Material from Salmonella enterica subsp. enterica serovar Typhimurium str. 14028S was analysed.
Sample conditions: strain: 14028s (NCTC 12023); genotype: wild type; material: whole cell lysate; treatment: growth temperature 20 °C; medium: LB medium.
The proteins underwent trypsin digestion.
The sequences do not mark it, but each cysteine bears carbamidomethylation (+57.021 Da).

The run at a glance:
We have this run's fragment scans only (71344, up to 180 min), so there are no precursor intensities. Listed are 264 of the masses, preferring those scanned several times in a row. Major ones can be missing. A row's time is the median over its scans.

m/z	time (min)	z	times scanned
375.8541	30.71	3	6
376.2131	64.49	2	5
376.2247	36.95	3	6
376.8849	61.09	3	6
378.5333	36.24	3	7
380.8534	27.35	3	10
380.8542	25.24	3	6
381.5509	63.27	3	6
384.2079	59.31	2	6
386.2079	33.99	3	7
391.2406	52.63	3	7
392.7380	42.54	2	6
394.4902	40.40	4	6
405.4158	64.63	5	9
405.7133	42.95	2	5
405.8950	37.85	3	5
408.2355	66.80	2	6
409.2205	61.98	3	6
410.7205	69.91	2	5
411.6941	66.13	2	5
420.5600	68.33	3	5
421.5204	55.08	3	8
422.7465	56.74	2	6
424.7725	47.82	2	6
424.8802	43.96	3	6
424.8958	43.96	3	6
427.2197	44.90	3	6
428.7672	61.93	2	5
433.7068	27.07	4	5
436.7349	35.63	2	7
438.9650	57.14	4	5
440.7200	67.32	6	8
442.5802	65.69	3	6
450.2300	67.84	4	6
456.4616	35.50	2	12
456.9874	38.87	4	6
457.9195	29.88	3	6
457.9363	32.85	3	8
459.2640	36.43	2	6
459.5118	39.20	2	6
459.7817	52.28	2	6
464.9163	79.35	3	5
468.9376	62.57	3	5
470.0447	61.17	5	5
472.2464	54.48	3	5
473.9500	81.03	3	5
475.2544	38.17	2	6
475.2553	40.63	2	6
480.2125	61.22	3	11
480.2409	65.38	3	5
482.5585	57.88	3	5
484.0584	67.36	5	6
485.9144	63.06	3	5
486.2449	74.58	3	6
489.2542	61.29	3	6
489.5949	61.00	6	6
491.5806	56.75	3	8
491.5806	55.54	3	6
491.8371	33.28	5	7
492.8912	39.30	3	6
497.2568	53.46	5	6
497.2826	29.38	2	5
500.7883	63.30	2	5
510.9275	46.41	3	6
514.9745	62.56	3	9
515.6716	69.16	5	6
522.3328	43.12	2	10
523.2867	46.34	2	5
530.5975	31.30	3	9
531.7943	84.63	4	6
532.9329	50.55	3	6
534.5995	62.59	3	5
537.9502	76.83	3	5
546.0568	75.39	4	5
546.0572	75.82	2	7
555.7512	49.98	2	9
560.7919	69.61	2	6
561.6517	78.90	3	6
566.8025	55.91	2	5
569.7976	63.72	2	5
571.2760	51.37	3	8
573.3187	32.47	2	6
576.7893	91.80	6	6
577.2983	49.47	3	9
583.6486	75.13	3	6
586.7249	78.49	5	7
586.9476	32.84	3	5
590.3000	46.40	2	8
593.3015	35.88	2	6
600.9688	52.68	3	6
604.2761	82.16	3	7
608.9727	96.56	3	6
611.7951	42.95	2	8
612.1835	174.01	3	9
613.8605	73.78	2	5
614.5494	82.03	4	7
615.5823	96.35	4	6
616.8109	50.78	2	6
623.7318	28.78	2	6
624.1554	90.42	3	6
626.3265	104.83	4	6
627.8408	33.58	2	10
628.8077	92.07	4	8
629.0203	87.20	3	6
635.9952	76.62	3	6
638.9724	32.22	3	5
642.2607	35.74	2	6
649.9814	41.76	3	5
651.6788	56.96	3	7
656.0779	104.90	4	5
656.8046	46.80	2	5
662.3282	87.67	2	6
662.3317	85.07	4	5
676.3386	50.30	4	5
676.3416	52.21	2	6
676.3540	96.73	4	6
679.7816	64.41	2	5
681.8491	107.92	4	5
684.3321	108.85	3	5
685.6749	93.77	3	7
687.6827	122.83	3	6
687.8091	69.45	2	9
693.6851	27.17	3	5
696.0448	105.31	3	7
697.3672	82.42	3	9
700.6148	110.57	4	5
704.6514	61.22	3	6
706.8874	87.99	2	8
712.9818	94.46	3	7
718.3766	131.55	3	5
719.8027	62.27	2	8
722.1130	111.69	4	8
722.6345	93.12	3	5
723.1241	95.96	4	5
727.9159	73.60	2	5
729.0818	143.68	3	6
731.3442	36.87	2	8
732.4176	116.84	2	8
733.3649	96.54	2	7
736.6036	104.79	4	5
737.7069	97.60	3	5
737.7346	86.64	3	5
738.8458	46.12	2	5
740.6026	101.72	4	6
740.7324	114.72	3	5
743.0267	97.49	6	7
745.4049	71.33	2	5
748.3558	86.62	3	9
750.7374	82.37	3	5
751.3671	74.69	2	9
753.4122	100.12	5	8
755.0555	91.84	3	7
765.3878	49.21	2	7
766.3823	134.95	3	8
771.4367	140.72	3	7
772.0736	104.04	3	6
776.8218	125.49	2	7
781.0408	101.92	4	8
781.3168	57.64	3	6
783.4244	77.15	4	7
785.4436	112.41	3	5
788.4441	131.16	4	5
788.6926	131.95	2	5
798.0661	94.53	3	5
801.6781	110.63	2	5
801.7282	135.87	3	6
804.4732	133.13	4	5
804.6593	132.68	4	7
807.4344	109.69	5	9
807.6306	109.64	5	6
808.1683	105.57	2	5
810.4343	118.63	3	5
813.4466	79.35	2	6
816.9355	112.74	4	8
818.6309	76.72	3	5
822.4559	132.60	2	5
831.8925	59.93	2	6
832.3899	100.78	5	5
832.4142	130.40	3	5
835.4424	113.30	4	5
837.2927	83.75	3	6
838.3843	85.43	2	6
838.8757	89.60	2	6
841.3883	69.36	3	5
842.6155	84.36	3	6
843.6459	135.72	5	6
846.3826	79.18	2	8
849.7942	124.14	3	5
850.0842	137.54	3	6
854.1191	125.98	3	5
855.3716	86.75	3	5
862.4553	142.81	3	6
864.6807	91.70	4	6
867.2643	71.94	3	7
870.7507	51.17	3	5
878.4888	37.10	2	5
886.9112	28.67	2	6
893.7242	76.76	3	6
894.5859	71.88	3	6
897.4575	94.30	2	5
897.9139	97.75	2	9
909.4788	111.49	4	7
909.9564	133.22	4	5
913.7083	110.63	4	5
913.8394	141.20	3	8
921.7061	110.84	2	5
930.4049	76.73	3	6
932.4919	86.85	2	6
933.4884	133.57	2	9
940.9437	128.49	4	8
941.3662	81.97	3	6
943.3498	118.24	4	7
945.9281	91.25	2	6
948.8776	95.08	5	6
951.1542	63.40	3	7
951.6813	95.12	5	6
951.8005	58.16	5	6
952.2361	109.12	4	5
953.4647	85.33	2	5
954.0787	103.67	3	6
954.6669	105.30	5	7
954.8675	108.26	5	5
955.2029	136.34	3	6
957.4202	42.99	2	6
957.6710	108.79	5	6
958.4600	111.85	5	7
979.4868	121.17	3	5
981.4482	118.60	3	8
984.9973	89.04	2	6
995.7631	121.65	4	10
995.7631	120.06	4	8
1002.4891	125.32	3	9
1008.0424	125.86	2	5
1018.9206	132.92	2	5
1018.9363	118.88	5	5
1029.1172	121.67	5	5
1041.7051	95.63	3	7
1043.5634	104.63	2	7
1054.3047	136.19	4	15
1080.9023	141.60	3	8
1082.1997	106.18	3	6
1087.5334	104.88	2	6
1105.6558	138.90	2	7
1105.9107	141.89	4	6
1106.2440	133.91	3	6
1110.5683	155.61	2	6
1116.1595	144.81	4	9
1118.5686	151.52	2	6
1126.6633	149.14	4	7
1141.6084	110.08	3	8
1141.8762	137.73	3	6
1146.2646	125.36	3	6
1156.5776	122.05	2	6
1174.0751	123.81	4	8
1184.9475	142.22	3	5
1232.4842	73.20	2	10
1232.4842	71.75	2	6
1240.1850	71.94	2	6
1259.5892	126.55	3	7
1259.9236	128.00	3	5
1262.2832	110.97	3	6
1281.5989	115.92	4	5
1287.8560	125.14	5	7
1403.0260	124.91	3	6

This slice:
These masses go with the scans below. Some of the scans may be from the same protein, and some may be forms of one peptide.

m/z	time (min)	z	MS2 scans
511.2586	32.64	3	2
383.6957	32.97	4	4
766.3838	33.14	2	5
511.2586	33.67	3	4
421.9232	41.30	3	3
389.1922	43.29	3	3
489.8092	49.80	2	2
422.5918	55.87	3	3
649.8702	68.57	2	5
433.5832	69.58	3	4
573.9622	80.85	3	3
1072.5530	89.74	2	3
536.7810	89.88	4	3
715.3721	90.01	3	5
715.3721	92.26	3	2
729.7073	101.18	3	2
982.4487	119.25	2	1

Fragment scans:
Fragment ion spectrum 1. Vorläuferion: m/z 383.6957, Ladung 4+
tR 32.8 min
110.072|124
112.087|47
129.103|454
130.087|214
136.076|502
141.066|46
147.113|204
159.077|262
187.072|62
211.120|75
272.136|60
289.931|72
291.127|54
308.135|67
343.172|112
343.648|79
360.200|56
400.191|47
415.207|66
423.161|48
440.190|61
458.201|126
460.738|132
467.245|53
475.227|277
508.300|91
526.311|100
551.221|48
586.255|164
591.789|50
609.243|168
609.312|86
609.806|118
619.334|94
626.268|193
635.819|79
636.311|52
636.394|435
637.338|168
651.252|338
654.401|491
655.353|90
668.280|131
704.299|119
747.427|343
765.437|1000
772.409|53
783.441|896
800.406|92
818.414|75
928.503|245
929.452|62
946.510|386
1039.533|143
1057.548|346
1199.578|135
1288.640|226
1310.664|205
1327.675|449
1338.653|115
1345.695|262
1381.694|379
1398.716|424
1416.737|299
Hits: {"DARDQYEIRTHK": 0.99}
Peaks accounted for:
147.113  y1
654.401  y5
783.441  y6
946.510  y7
1345.695  y10
1416.737  y11
187.072  b2
343.172  b3
458.201  b4
586.255  b5
129.103  y1-18
130.087  y1-17
636.394  y5-18
765.437  y6-18
928.503  y7-18
1057.548  y8-17
1327.675  y10-18
1398.716  y11-18
440.190  b4-18
159.077  a2
272.136  internal RD
400.191  internal RDQ
508.300  internal IRTH
110.072  Imm-H
112.087  Imm-R-17
136.076  Imm-Y

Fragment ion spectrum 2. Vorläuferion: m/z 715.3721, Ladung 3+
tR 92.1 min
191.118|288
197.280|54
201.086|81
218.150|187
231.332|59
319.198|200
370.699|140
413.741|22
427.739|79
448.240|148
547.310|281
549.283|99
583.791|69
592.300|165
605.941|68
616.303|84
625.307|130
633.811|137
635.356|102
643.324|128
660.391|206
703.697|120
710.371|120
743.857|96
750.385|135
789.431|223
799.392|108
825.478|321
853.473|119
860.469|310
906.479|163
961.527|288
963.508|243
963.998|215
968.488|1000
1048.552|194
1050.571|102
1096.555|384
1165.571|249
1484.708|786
Hits: {"AFDHRLIDQSTAEIVETAK": 0.99}
Peaks accounted for:
218.150  y2
319.198  y3
448.240  y4
547.310  y5
660.391  y6
789.431  y7
860.469  y8
961.527  y9
1048.552  y10
963.508  y17^2
370.699  b6^2
853.473  b7
968.488  b8
1096.555  b9
592.300  b10^2
1484.708  b13
799.392  b14^2
963.998  b17^2
1165.571  b10-18
583.791  b10-17^2
633.811  b11-18^2
191.118  a2
825.478  a7
201.086  internal AE

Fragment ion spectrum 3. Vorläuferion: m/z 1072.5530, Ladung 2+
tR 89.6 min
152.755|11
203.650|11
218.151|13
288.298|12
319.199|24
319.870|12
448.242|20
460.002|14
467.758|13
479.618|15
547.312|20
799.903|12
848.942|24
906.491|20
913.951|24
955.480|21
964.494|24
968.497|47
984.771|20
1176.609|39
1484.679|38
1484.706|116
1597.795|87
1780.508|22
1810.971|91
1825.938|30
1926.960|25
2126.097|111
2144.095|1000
Same neutral mass as scan 2, in a different charge state, but 3 min earlier. The peaks in common include that scan's b8, b13, y2, y3, y4 and y5.
Hits: {"AFDHRLIDQSTAEIVETAK": 0.90}
Peaks accounted for:
218.151  y2
319.199  y3
448.242  y4
547.312  y5
1176.609  y11
1810.971  y16
968.497  b8
1484.706  b13
1597.795  b14
848.942  b15^2
1825.938  b16
1926.960  b17
955.480  b17-17^2
2144.095  p

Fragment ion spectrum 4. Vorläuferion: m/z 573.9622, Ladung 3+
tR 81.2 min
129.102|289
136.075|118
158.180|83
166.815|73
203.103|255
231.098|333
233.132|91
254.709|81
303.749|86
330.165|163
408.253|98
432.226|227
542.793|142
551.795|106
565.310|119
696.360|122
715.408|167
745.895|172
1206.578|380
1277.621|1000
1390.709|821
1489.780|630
Hits: {"TEVIALDDAGEQRFR": 0.90}
Peaks accounted for:
432.226  y7^2
1206.578  y10
1277.621  y11
1390.709  y12
1489.780  y13
231.098  b2
330.165  b3
203.103  a2

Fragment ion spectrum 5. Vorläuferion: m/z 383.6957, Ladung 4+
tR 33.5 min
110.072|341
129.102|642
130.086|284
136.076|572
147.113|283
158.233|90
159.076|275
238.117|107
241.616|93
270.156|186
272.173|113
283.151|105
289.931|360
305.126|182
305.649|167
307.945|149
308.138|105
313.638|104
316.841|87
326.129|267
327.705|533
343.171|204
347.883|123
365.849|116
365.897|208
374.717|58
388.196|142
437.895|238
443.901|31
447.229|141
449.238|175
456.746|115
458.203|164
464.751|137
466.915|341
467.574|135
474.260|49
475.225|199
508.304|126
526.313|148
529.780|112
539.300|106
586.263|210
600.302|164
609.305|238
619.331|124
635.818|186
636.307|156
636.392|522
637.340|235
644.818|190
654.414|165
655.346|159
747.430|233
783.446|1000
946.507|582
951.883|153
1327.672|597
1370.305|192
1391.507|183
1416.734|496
The same precursor as scan 1. Recurring here: scan 1's b3, b4, b5, y1, y5, y6, y7 and y11.
Hits: {"DARDQYEIRTHK": 0.99}
Peaks accounted for:
147.113  y1
654.414  y5
327.705  y5^2
783.446  y6
946.507  y7
449.238  y10^3
1416.734  y11
343.171  b3
458.203  b4
586.263  b5
129.102  y1-18
130.086  y1-17
636.392  y5-18
464.751  y7-18^2
1327.672  y10-18
159.076  a2
110.072  Imm-H
136.076  Imm-Y

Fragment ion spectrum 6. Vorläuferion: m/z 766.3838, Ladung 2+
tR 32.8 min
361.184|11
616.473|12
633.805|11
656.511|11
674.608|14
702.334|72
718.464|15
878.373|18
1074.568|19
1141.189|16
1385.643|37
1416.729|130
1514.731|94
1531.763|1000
Hits: {"DARDQYEIRTHK": 0.90}
Peaks accounted for:
1074.568  y8
1416.729  y11
878.373  b7
1385.643  b11
1531.763  p

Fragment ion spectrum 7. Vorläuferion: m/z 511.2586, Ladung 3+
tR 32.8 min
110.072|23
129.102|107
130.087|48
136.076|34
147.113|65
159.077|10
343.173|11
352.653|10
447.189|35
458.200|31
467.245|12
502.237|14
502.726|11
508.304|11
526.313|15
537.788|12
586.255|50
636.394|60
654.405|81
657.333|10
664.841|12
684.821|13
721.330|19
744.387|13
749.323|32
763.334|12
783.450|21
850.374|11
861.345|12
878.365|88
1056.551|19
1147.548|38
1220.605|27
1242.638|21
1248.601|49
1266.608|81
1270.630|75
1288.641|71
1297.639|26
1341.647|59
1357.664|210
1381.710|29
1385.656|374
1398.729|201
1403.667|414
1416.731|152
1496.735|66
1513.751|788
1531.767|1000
The same neutral mass as scan 1, at another charge and at about the same time. Recurring here: that scan's b3, b4, b5, y1, y5, y6 and y11.
Hits: {"DARDQYEIRTHK": 0.99}
Peaks accounted for:
147.113  y1
654.405  y5
783.450  y6
537.788  y8^2
1416.731  y11
343.173  b3
458.200  b4
586.255  b5
749.323  b6
878.365  b7
1147.548  b9
1248.601  b10
1385.656  b11
129.102  y1-18
130.087  y1-17
636.394  y5-18
1056.551  y8-18
664.841  y10-17^2
1398.729  y11-18
861.345  b7-17
684.821  b11-17^2
159.077  a2
721.330  a6
850.374  a7
1220.605  a10
1357.664  a11
1531.767  p
110.072  Imm-H
136.076  Imm-Y

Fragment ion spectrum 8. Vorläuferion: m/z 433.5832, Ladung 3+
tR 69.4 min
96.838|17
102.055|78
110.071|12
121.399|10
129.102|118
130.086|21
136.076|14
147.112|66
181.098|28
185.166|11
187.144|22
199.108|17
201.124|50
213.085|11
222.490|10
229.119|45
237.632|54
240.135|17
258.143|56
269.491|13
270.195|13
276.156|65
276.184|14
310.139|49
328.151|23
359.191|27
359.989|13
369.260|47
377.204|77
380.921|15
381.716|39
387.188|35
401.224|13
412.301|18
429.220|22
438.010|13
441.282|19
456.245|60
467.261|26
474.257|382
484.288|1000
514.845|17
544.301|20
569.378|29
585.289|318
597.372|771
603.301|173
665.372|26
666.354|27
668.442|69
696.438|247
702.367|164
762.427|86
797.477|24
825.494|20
Hits: {"RLVDIVEPTEK": 0.99}
Peaks accounted for:
147.112  y1
276.156  y2
377.204  y3
474.257  y4
237.632  y4^2
603.301  y5
702.367  y6
270.195  b2
369.260  b3
484.288  b4
597.372  b5
696.438  b6
825.494  b7
129.102  y1-18
130.086  y1-17
258.143  y2-18
359.191  y3-18
456.245  y4-18
229.119  y4-17^2
585.289  y5-18
467.261  b4-17
569.378  a5
668.442  a6
181.098  internal PT-18
199.108  internal PT
310.139  internal EPT-18
328.151  internal EPT
102.055  Imm-E

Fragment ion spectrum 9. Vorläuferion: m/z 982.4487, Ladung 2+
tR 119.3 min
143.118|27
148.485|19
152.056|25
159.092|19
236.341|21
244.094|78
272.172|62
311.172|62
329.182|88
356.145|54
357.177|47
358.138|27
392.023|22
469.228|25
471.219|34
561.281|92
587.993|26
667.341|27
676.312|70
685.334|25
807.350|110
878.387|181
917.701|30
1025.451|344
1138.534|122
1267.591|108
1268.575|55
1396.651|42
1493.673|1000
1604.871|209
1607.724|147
Hits: {"ADGINPEELFAMDSAMPR": 0.99}
Peaks accounted for:
272.172  y2
561.281  y5
676.312  y6
807.350  y7
878.387  y8
1025.451  y9
1138.534  y10
1267.591  y11
1493.673  y13
1607.724  y14
244.094  b3
357.177  b4
471.219  b5
329.182  a4
356.145  internal PEE
469.228  internal PEEL

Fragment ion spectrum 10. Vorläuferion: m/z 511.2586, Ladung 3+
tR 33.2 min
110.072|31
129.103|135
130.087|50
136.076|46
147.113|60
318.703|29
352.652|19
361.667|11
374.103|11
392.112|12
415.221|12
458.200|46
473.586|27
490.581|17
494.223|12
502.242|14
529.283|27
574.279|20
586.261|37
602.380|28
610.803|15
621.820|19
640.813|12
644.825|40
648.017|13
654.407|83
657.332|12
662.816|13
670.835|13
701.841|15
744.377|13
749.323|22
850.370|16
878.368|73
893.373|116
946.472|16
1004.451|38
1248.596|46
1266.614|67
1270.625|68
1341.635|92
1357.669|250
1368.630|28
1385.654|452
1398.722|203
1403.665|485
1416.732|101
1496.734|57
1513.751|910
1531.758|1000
Same precursor as scan 7 and at about the same time. Recurring here: that scan's b5, b6, b7, b10, b11, y1, y5 and y11.
Hits: {"DARDQYEIRTHK": 0.99}
Peaks accounted for:
147.113  y1
654.407  y5
1416.732  y11
458.200  b4
586.261  b5
749.323  b6
878.368  b7
574.279  b9^2
1248.596  b10
1385.654  b11
129.103  y1-18
130.087  y1-17
318.703  y5-18^2
529.283  y8-17^2
1398.722  y11-18
1368.630  b11-17
850.370  a7
1357.669  a11
1531.758  p
110.072  Imm-H
136.076  Imm-Y

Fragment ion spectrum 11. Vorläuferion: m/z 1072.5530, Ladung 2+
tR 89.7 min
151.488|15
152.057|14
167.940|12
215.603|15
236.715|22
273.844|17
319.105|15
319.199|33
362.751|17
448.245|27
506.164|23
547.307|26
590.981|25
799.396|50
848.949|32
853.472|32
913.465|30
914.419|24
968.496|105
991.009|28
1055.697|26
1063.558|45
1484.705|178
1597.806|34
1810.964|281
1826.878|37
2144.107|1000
The same precursor as scan 3 and at about the same time. Recurring here: that scan's b8, b13, b14, b15^2, y3, y4, y5 and y16.
Hits: {"AFDHRLIDQSTAEIVETAK": 0.90}
Peaks accounted for:
319.199  y3
448.245  y4
547.307  y5
1810.964  y16
853.472  b7
968.496  b8
1484.705  b13
1597.806  b14
799.396  b14^2
848.949  b15^2
913.465  b16^2
1063.558  p-18^2
2144.107  p

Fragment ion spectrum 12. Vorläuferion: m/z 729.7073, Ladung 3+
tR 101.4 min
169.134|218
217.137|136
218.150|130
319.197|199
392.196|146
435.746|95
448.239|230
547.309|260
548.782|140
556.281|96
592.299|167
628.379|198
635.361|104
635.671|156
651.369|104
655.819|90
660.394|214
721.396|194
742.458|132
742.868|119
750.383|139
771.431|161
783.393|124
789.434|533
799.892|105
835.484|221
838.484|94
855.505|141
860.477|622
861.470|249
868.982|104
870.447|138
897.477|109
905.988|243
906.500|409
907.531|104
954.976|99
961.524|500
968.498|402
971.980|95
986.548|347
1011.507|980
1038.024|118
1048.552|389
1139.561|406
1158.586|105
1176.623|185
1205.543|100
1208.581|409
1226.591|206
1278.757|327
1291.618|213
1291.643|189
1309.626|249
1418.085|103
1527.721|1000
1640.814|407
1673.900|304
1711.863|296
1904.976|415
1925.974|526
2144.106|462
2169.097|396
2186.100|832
Against scan 2, the neutral mass is about 43.01 Da heavier. Recurring here: scan 2's y3, y4, y5, y6, y7, y8, y9 and y10. Shifted by that mass, divided by the ion's charge: scan 2's b6^2 to 392.196, b8 to 1011.507, b9 to 1139.561, b13 to 1527.721.
Hits: {"(+43.01)-AFDHRLIDQSTAEIVETAK": 0.80}
Peaks accounted for:
218.150  y2
319.197  y3
448.239  y4
547.309  y5
660.394  y6
789.434  y7
860.477  y8
961.524  y9
1048.552  y10
1176.623  y11
1291.643  y12
1673.900  y15
905.988  y16^2
1925.974  y17
783.393  b6
392.196  b6^2
1011.507  b8
1139.561  b9
1226.591  b10
1527.721  b13
1640.814  b14
870.447  b15^2
771.431  y7-18
1158.586  y11-18
897.477  y16-17^2
954.976  y17-17^2
1208.581  b10-18
1309.626  b11-18
655.819  b11-17^2

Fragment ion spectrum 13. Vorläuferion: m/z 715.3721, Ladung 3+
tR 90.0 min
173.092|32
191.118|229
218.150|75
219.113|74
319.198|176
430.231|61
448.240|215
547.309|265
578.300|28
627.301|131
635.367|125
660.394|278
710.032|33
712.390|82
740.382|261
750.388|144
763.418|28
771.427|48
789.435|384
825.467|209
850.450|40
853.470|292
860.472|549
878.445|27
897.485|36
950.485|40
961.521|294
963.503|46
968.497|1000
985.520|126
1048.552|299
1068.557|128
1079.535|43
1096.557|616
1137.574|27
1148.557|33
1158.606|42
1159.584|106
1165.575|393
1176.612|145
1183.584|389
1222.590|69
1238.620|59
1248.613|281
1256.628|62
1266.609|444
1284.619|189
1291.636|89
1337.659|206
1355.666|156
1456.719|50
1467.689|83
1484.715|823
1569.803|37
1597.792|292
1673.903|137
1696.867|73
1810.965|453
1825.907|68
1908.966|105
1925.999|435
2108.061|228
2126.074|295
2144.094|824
Same precursor as scan 2, but 2 min earlier. The peaks in common include scan 2's y4, y5, y6, y7, y8, y9, y10 and y17^2.
Hits: {"AFDHRLIDQSTAEIVETAK": 0.99}
Peaks accounted for:
218.150  y2
319.198  y3
448.240  y4
547.309  y5
660.394  y6
789.435  y7
860.472  y8
961.521  y9
1048.552  y10
1176.612  y11
1291.636  y12
1673.903  y15
1810.965  y16
1925.999  y17
963.503  y17^2
219.113  b2
627.301  b5
740.382  b6
853.470  b7
968.497  b8
1096.557  b9
1183.584  b10
1355.666  b12
1484.715  b13
1597.792  b14
1696.867  b15
1825.907  b16
430.231  y4-18
771.427  y7-18
1158.606  y11-18
1159.584  y11-17
950.485  b8-18
1079.535  b9-17
1165.575  b10-18
1337.659  b12-18
1467.689  b13-17
191.118  a2
712.390  a6
1068.557  a9
1456.719  a13
1569.803  a14
2144.094  p
173.092  internal TA

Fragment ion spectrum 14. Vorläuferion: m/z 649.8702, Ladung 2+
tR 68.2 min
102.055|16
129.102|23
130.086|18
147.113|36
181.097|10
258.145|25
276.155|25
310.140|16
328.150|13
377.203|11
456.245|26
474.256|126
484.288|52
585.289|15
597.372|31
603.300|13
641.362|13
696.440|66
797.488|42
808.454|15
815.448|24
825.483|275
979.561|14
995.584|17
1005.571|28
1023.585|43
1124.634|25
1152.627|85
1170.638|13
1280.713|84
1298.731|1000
The same neutral mass as scan 8, at another charge. Recurring here: that scan's b5, b6, b7, y1, y2, y3, y4 and y5.
Hits: {"RLVDIVEPTEK": 0.99}
Peaks accounted for:
147.113  y1
276.155  y2
377.203  y3
474.256  y4
603.300  y5
815.448  y7
484.288  b4
597.372  b5
696.440  b6
825.483  b7
1023.585  b9
1152.627  b10
129.102  y1-18
130.086  y1-17
258.145  y2-18
456.245  y4-18
585.289  y5-18
808.454  b7-17
1005.571  b9-18
797.488  a7
995.584  a9
1124.634  a10
641.362  p-17^2
1298.731  p
310.140  internal EPT-18
328.150  internal EPT
102.055  Imm-E

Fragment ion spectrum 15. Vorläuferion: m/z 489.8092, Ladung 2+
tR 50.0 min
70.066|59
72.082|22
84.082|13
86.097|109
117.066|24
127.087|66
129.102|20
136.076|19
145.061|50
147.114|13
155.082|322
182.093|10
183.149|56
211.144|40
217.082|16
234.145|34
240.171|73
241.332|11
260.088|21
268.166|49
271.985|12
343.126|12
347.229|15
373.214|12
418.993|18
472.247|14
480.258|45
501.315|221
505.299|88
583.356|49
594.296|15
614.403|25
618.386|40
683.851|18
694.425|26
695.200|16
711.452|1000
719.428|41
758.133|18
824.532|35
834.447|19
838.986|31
Hits: {"GPIPLPTRK": 0.99}
Peaks accounted for:
147.114  y1
501.315  y4
614.403  y5
711.452  y6
824.532  y7
155.082  b2
268.166  b3
129.102  y1-18
694.425  y6-17
127.087  a2
240.171  a3
183.149  internal PI-28
211.144  internal PI
70.066  Imm-P
84.082  Imm-K-17
86.097  Imm-L/I
Likely also present: SGDTLSAISK, 2+, precursor 489.76. Ions: b2 145.061, y2 234.145, b3 260.088, y3 347.229, y5 505.299, y6 618.386, y7 719.428

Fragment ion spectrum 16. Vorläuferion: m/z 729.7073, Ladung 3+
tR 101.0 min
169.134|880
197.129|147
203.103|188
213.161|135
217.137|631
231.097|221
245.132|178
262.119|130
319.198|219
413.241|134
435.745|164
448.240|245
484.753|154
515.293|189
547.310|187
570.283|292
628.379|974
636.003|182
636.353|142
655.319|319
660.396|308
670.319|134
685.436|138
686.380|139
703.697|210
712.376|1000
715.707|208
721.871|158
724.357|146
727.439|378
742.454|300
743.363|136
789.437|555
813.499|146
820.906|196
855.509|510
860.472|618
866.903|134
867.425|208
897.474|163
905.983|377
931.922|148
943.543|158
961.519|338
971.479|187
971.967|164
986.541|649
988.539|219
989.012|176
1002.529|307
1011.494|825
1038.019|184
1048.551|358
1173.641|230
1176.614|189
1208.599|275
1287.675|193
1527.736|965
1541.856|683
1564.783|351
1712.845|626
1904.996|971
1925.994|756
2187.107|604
Relative to scan 2, the neutral mass is about 43.01 Da heavier. Recurring here: scan 2's y3, y4, y5, y6, y7, y8, y9 and y10. Shifted by that mass, divided by the ion's charge: scan 2's b8 to 1011.494, b13 to 1527.736, b14^2 to 820.906.
Hits: {"(+43.01)-AFDHRLIDQSTAEIVETAK": 0.75}
Peaks accounted for:
319.198  y3
448.240  y4
547.310  y5
660.396  y6
789.437  y7
860.472  y8
961.519  y9
1048.551  y10
1176.614  y11
905.983  y16^2
1925.994  y17
262.119  b2
1011.494  b8
570.283  b9^2
1527.736  b13
820.906  b14^2
897.474  y16-17^2
655.319  b11-18^2
2187.107  p
413.241  internal AEIV

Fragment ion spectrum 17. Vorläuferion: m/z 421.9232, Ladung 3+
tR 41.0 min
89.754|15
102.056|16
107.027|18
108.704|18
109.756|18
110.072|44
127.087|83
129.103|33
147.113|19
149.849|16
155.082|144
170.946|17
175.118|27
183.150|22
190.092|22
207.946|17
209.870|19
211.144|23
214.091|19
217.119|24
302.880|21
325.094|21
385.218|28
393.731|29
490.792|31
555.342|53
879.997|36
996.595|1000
Hits: {"GPIPLPTRKER": 0.90}
Peaks accounted for:
175.118  y1
393.731  y6^2
996.595  y8
555.342  y9^2
155.082  b2
385.218  y6-17^2
127.087  a2
183.150  internal PI-28
211.144  internal PI
102.056  Imm-E

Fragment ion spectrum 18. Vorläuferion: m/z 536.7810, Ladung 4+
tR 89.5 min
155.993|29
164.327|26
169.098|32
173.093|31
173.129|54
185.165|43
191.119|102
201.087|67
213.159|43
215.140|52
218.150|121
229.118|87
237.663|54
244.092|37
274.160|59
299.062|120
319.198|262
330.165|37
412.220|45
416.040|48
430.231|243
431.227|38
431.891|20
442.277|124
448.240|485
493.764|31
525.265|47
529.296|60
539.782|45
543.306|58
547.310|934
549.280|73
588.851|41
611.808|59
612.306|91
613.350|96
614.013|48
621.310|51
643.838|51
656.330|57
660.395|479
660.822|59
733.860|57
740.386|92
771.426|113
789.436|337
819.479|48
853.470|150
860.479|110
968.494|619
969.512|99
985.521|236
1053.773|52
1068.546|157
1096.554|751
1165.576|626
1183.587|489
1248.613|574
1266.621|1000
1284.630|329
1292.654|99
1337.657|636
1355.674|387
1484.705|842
The same neutral mass as scan 2, in a different charge state, but 3 min earlier. Recurring here: scan 2's b13, y2, y3, y4, y5, y6, y7 and y8.
Hits: {"AFDHRLIDQSTAEIVETAK": 0.99}
Peaks accounted for:
218.150  y2
319.198  y3
448.240  y4
547.310  y5
274.160  y5^2
660.395  y6
789.436  y7
860.479  y8
740.386  b6
853.470  b7
968.494  b8
1096.554  b9
1183.587  b10
1284.630  b11
1355.674  b12
1484.705  b13
430.231  y4-18
529.296  y5-18
771.426  y7-18
1165.576  b10-18
1266.621  b11-18
1337.657  b12-18
733.860  b13-18^2
191.119  a2
173.093  internal TA
185.165  internal IV-28
201.087  internal AE
213.159  internal IV
229.118  internal ID
244.092  internal DQ
330.165  internal VET

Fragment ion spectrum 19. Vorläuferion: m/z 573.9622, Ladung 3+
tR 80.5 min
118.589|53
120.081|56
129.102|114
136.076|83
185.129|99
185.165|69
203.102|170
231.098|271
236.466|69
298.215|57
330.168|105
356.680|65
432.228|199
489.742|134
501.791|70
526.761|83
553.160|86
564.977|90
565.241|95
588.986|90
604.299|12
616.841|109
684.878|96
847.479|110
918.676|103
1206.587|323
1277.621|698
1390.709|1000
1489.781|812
Same precursor as scan 4. Shared peaks include scan 4's b2, b3, y7^2, y10, y11, y12 and y13.
Hits: {"TEVIALDDAGEQRFR": 0.90}
Peaks accounted for:
432.228  y7^2
489.742  y8^2
1206.587  y10
1277.621  y11
1390.709  y12
1489.781  y13
231.098  b2
330.168  b3
203.102  a2
185.129  internal IA
298.215  internal IAL
120.081  Imm-F

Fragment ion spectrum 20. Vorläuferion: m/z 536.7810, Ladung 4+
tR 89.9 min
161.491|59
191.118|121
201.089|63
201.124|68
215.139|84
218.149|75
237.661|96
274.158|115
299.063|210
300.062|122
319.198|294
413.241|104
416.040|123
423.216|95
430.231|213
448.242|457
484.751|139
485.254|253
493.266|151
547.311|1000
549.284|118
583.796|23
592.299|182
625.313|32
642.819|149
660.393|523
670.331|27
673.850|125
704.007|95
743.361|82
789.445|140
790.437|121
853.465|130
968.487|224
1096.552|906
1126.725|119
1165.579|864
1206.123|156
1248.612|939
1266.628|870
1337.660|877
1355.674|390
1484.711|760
The same precursor as scan 18 and at about the same time. The peaks in common include scan 18's b13, y2, y3, y4, y5, y5^2, y6 and y7.
Hits: {"AFDHRLIDQSTAEIVETAK": 0.99}
Peaks accounted for:
218.149  y2
319.198  y3
448.242  y4
547.311  y5
274.158  y5^2
660.393  y6
789.445  y7
853.465  b7
968.487  b8
484.751  b8^2
1096.552  b9
592.299  b10^2
642.819  b11^2
1355.674  b12
1484.711  b13
201.124  y2-17
430.231  y4-18
1165.579  b10-18
1266.628  b11-18
1337.660  b12-18
191.118  a2
201.089  internal AE
413.241  internal AEIV

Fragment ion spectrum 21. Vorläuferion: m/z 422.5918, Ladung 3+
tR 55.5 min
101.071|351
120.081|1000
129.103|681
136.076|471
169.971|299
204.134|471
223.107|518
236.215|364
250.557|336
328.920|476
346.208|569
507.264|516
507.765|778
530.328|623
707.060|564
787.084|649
Hits: {"TPKPIAQALAAGK": 0.90}
Peaks accounted for:
204.134  y2
346.208  y4
530.328  y6
129.103  y1-18
101.071  Imm-Q

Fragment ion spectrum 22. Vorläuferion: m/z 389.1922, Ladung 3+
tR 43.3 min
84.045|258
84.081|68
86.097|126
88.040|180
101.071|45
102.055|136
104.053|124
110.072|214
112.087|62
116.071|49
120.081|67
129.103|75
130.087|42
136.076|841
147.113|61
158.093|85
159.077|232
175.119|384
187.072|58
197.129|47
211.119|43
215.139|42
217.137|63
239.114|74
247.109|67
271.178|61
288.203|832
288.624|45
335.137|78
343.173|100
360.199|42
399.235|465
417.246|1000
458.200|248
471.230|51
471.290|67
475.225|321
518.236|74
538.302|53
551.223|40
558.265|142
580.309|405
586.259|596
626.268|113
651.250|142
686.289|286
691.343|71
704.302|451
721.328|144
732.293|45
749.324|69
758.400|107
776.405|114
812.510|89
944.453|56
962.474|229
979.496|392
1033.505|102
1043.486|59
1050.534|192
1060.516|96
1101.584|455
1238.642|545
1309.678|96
Compared with scan 1, this peptide measures about 366.20 Da lighter. Shared peaks include that scan's b2, b3, b4 and b5. Shifted by that mass: scan 1's y5 to 288.203 (y2 here), y6 to 417.246 (y3 here), y7 to 580.309 (y4 here), y10 to 979.496 (y7 here), y11 to 1050.534 (y8 here).
Hits: {"DARDQYEIR": 0.99}
Peaks accounted for:
175.119  y1
288.203  y2
417.246  y3
580.309  y4
979.496  y7
1050.534  y8
187.072  b2
343.173  b3
458.200  b4
586.259  b5
749.324  b6
158.093  y1-17
271.178  y2-17
399.235  y3-18
691.343  y5-17
962.474  y7-17
1033.505  y8-17
732.293  b6-17
88.040  a1
159.077  a2
558.265  a5
721.328  a6
471.230  internal ARDQ
84.045  Imm-E-18
86.097  Imm-L/I
101.071  Imm-Q
102.055  Imm-E
112.087  Imm-R-17
136.076  Imm-Y

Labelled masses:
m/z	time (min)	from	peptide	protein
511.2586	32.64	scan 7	DARDQYEIRTHK	rpsJ
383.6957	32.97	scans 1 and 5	DARDQYEIRTHK	rpsJ
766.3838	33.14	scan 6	DARDQYEIRTHK	rpsJ
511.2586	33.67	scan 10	DARDQYEIRTHK	rpsJ
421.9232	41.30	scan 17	GPIPLPTRKER	rpsJ
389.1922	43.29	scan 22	DARDQYEIR	rpsJ
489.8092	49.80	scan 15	GPIPLPTRK	rpsJ
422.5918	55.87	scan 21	TPKPIAQALAAGK	stpA
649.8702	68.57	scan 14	RLVDIVEPTEK	rpsJ
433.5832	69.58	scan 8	RLVDIVEPTEK	rpsJ
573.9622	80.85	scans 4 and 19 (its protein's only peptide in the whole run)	TEVIALDDAGEQRFR	yajF (rests on one peptide)
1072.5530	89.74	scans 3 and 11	AFDHRLIDQSTAEIVETAK	rpsJ
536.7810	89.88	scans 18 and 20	AFDHRLIDQSTAEIVETAK	rpsJ
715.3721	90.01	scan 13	AFDHRLIDQSTAEIVETAK	rpsJ
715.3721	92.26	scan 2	AFDHRLIDQSTAEIVETAK	rpsJ
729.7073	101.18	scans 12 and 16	(+43.01)-AFDHRLIDQSTAEIVETAK (uncertain)	rpsJ, if the peptide is right
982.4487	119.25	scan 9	ADGINPEELFAMDSAMPR	stpA

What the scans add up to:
- Scans 1, 2, 3, 5, 6, 7, 8, 10, 11, 13, 14, 15, 17, 18, 20 and 22: 6 peptides of Small ribosomal subunit protein uS10 (rpsJ, P67904). These scans cover residues 12-30, 38-48 and 60-82 of its 103 residues. Scans 12 and 16 may belong here too.
- Scans 9 and 21: 2 peptides of DNA-binding protein StpA (stpA, P0A1S4). These scans cover residues 67-84 and 114-126 of its 133 residues.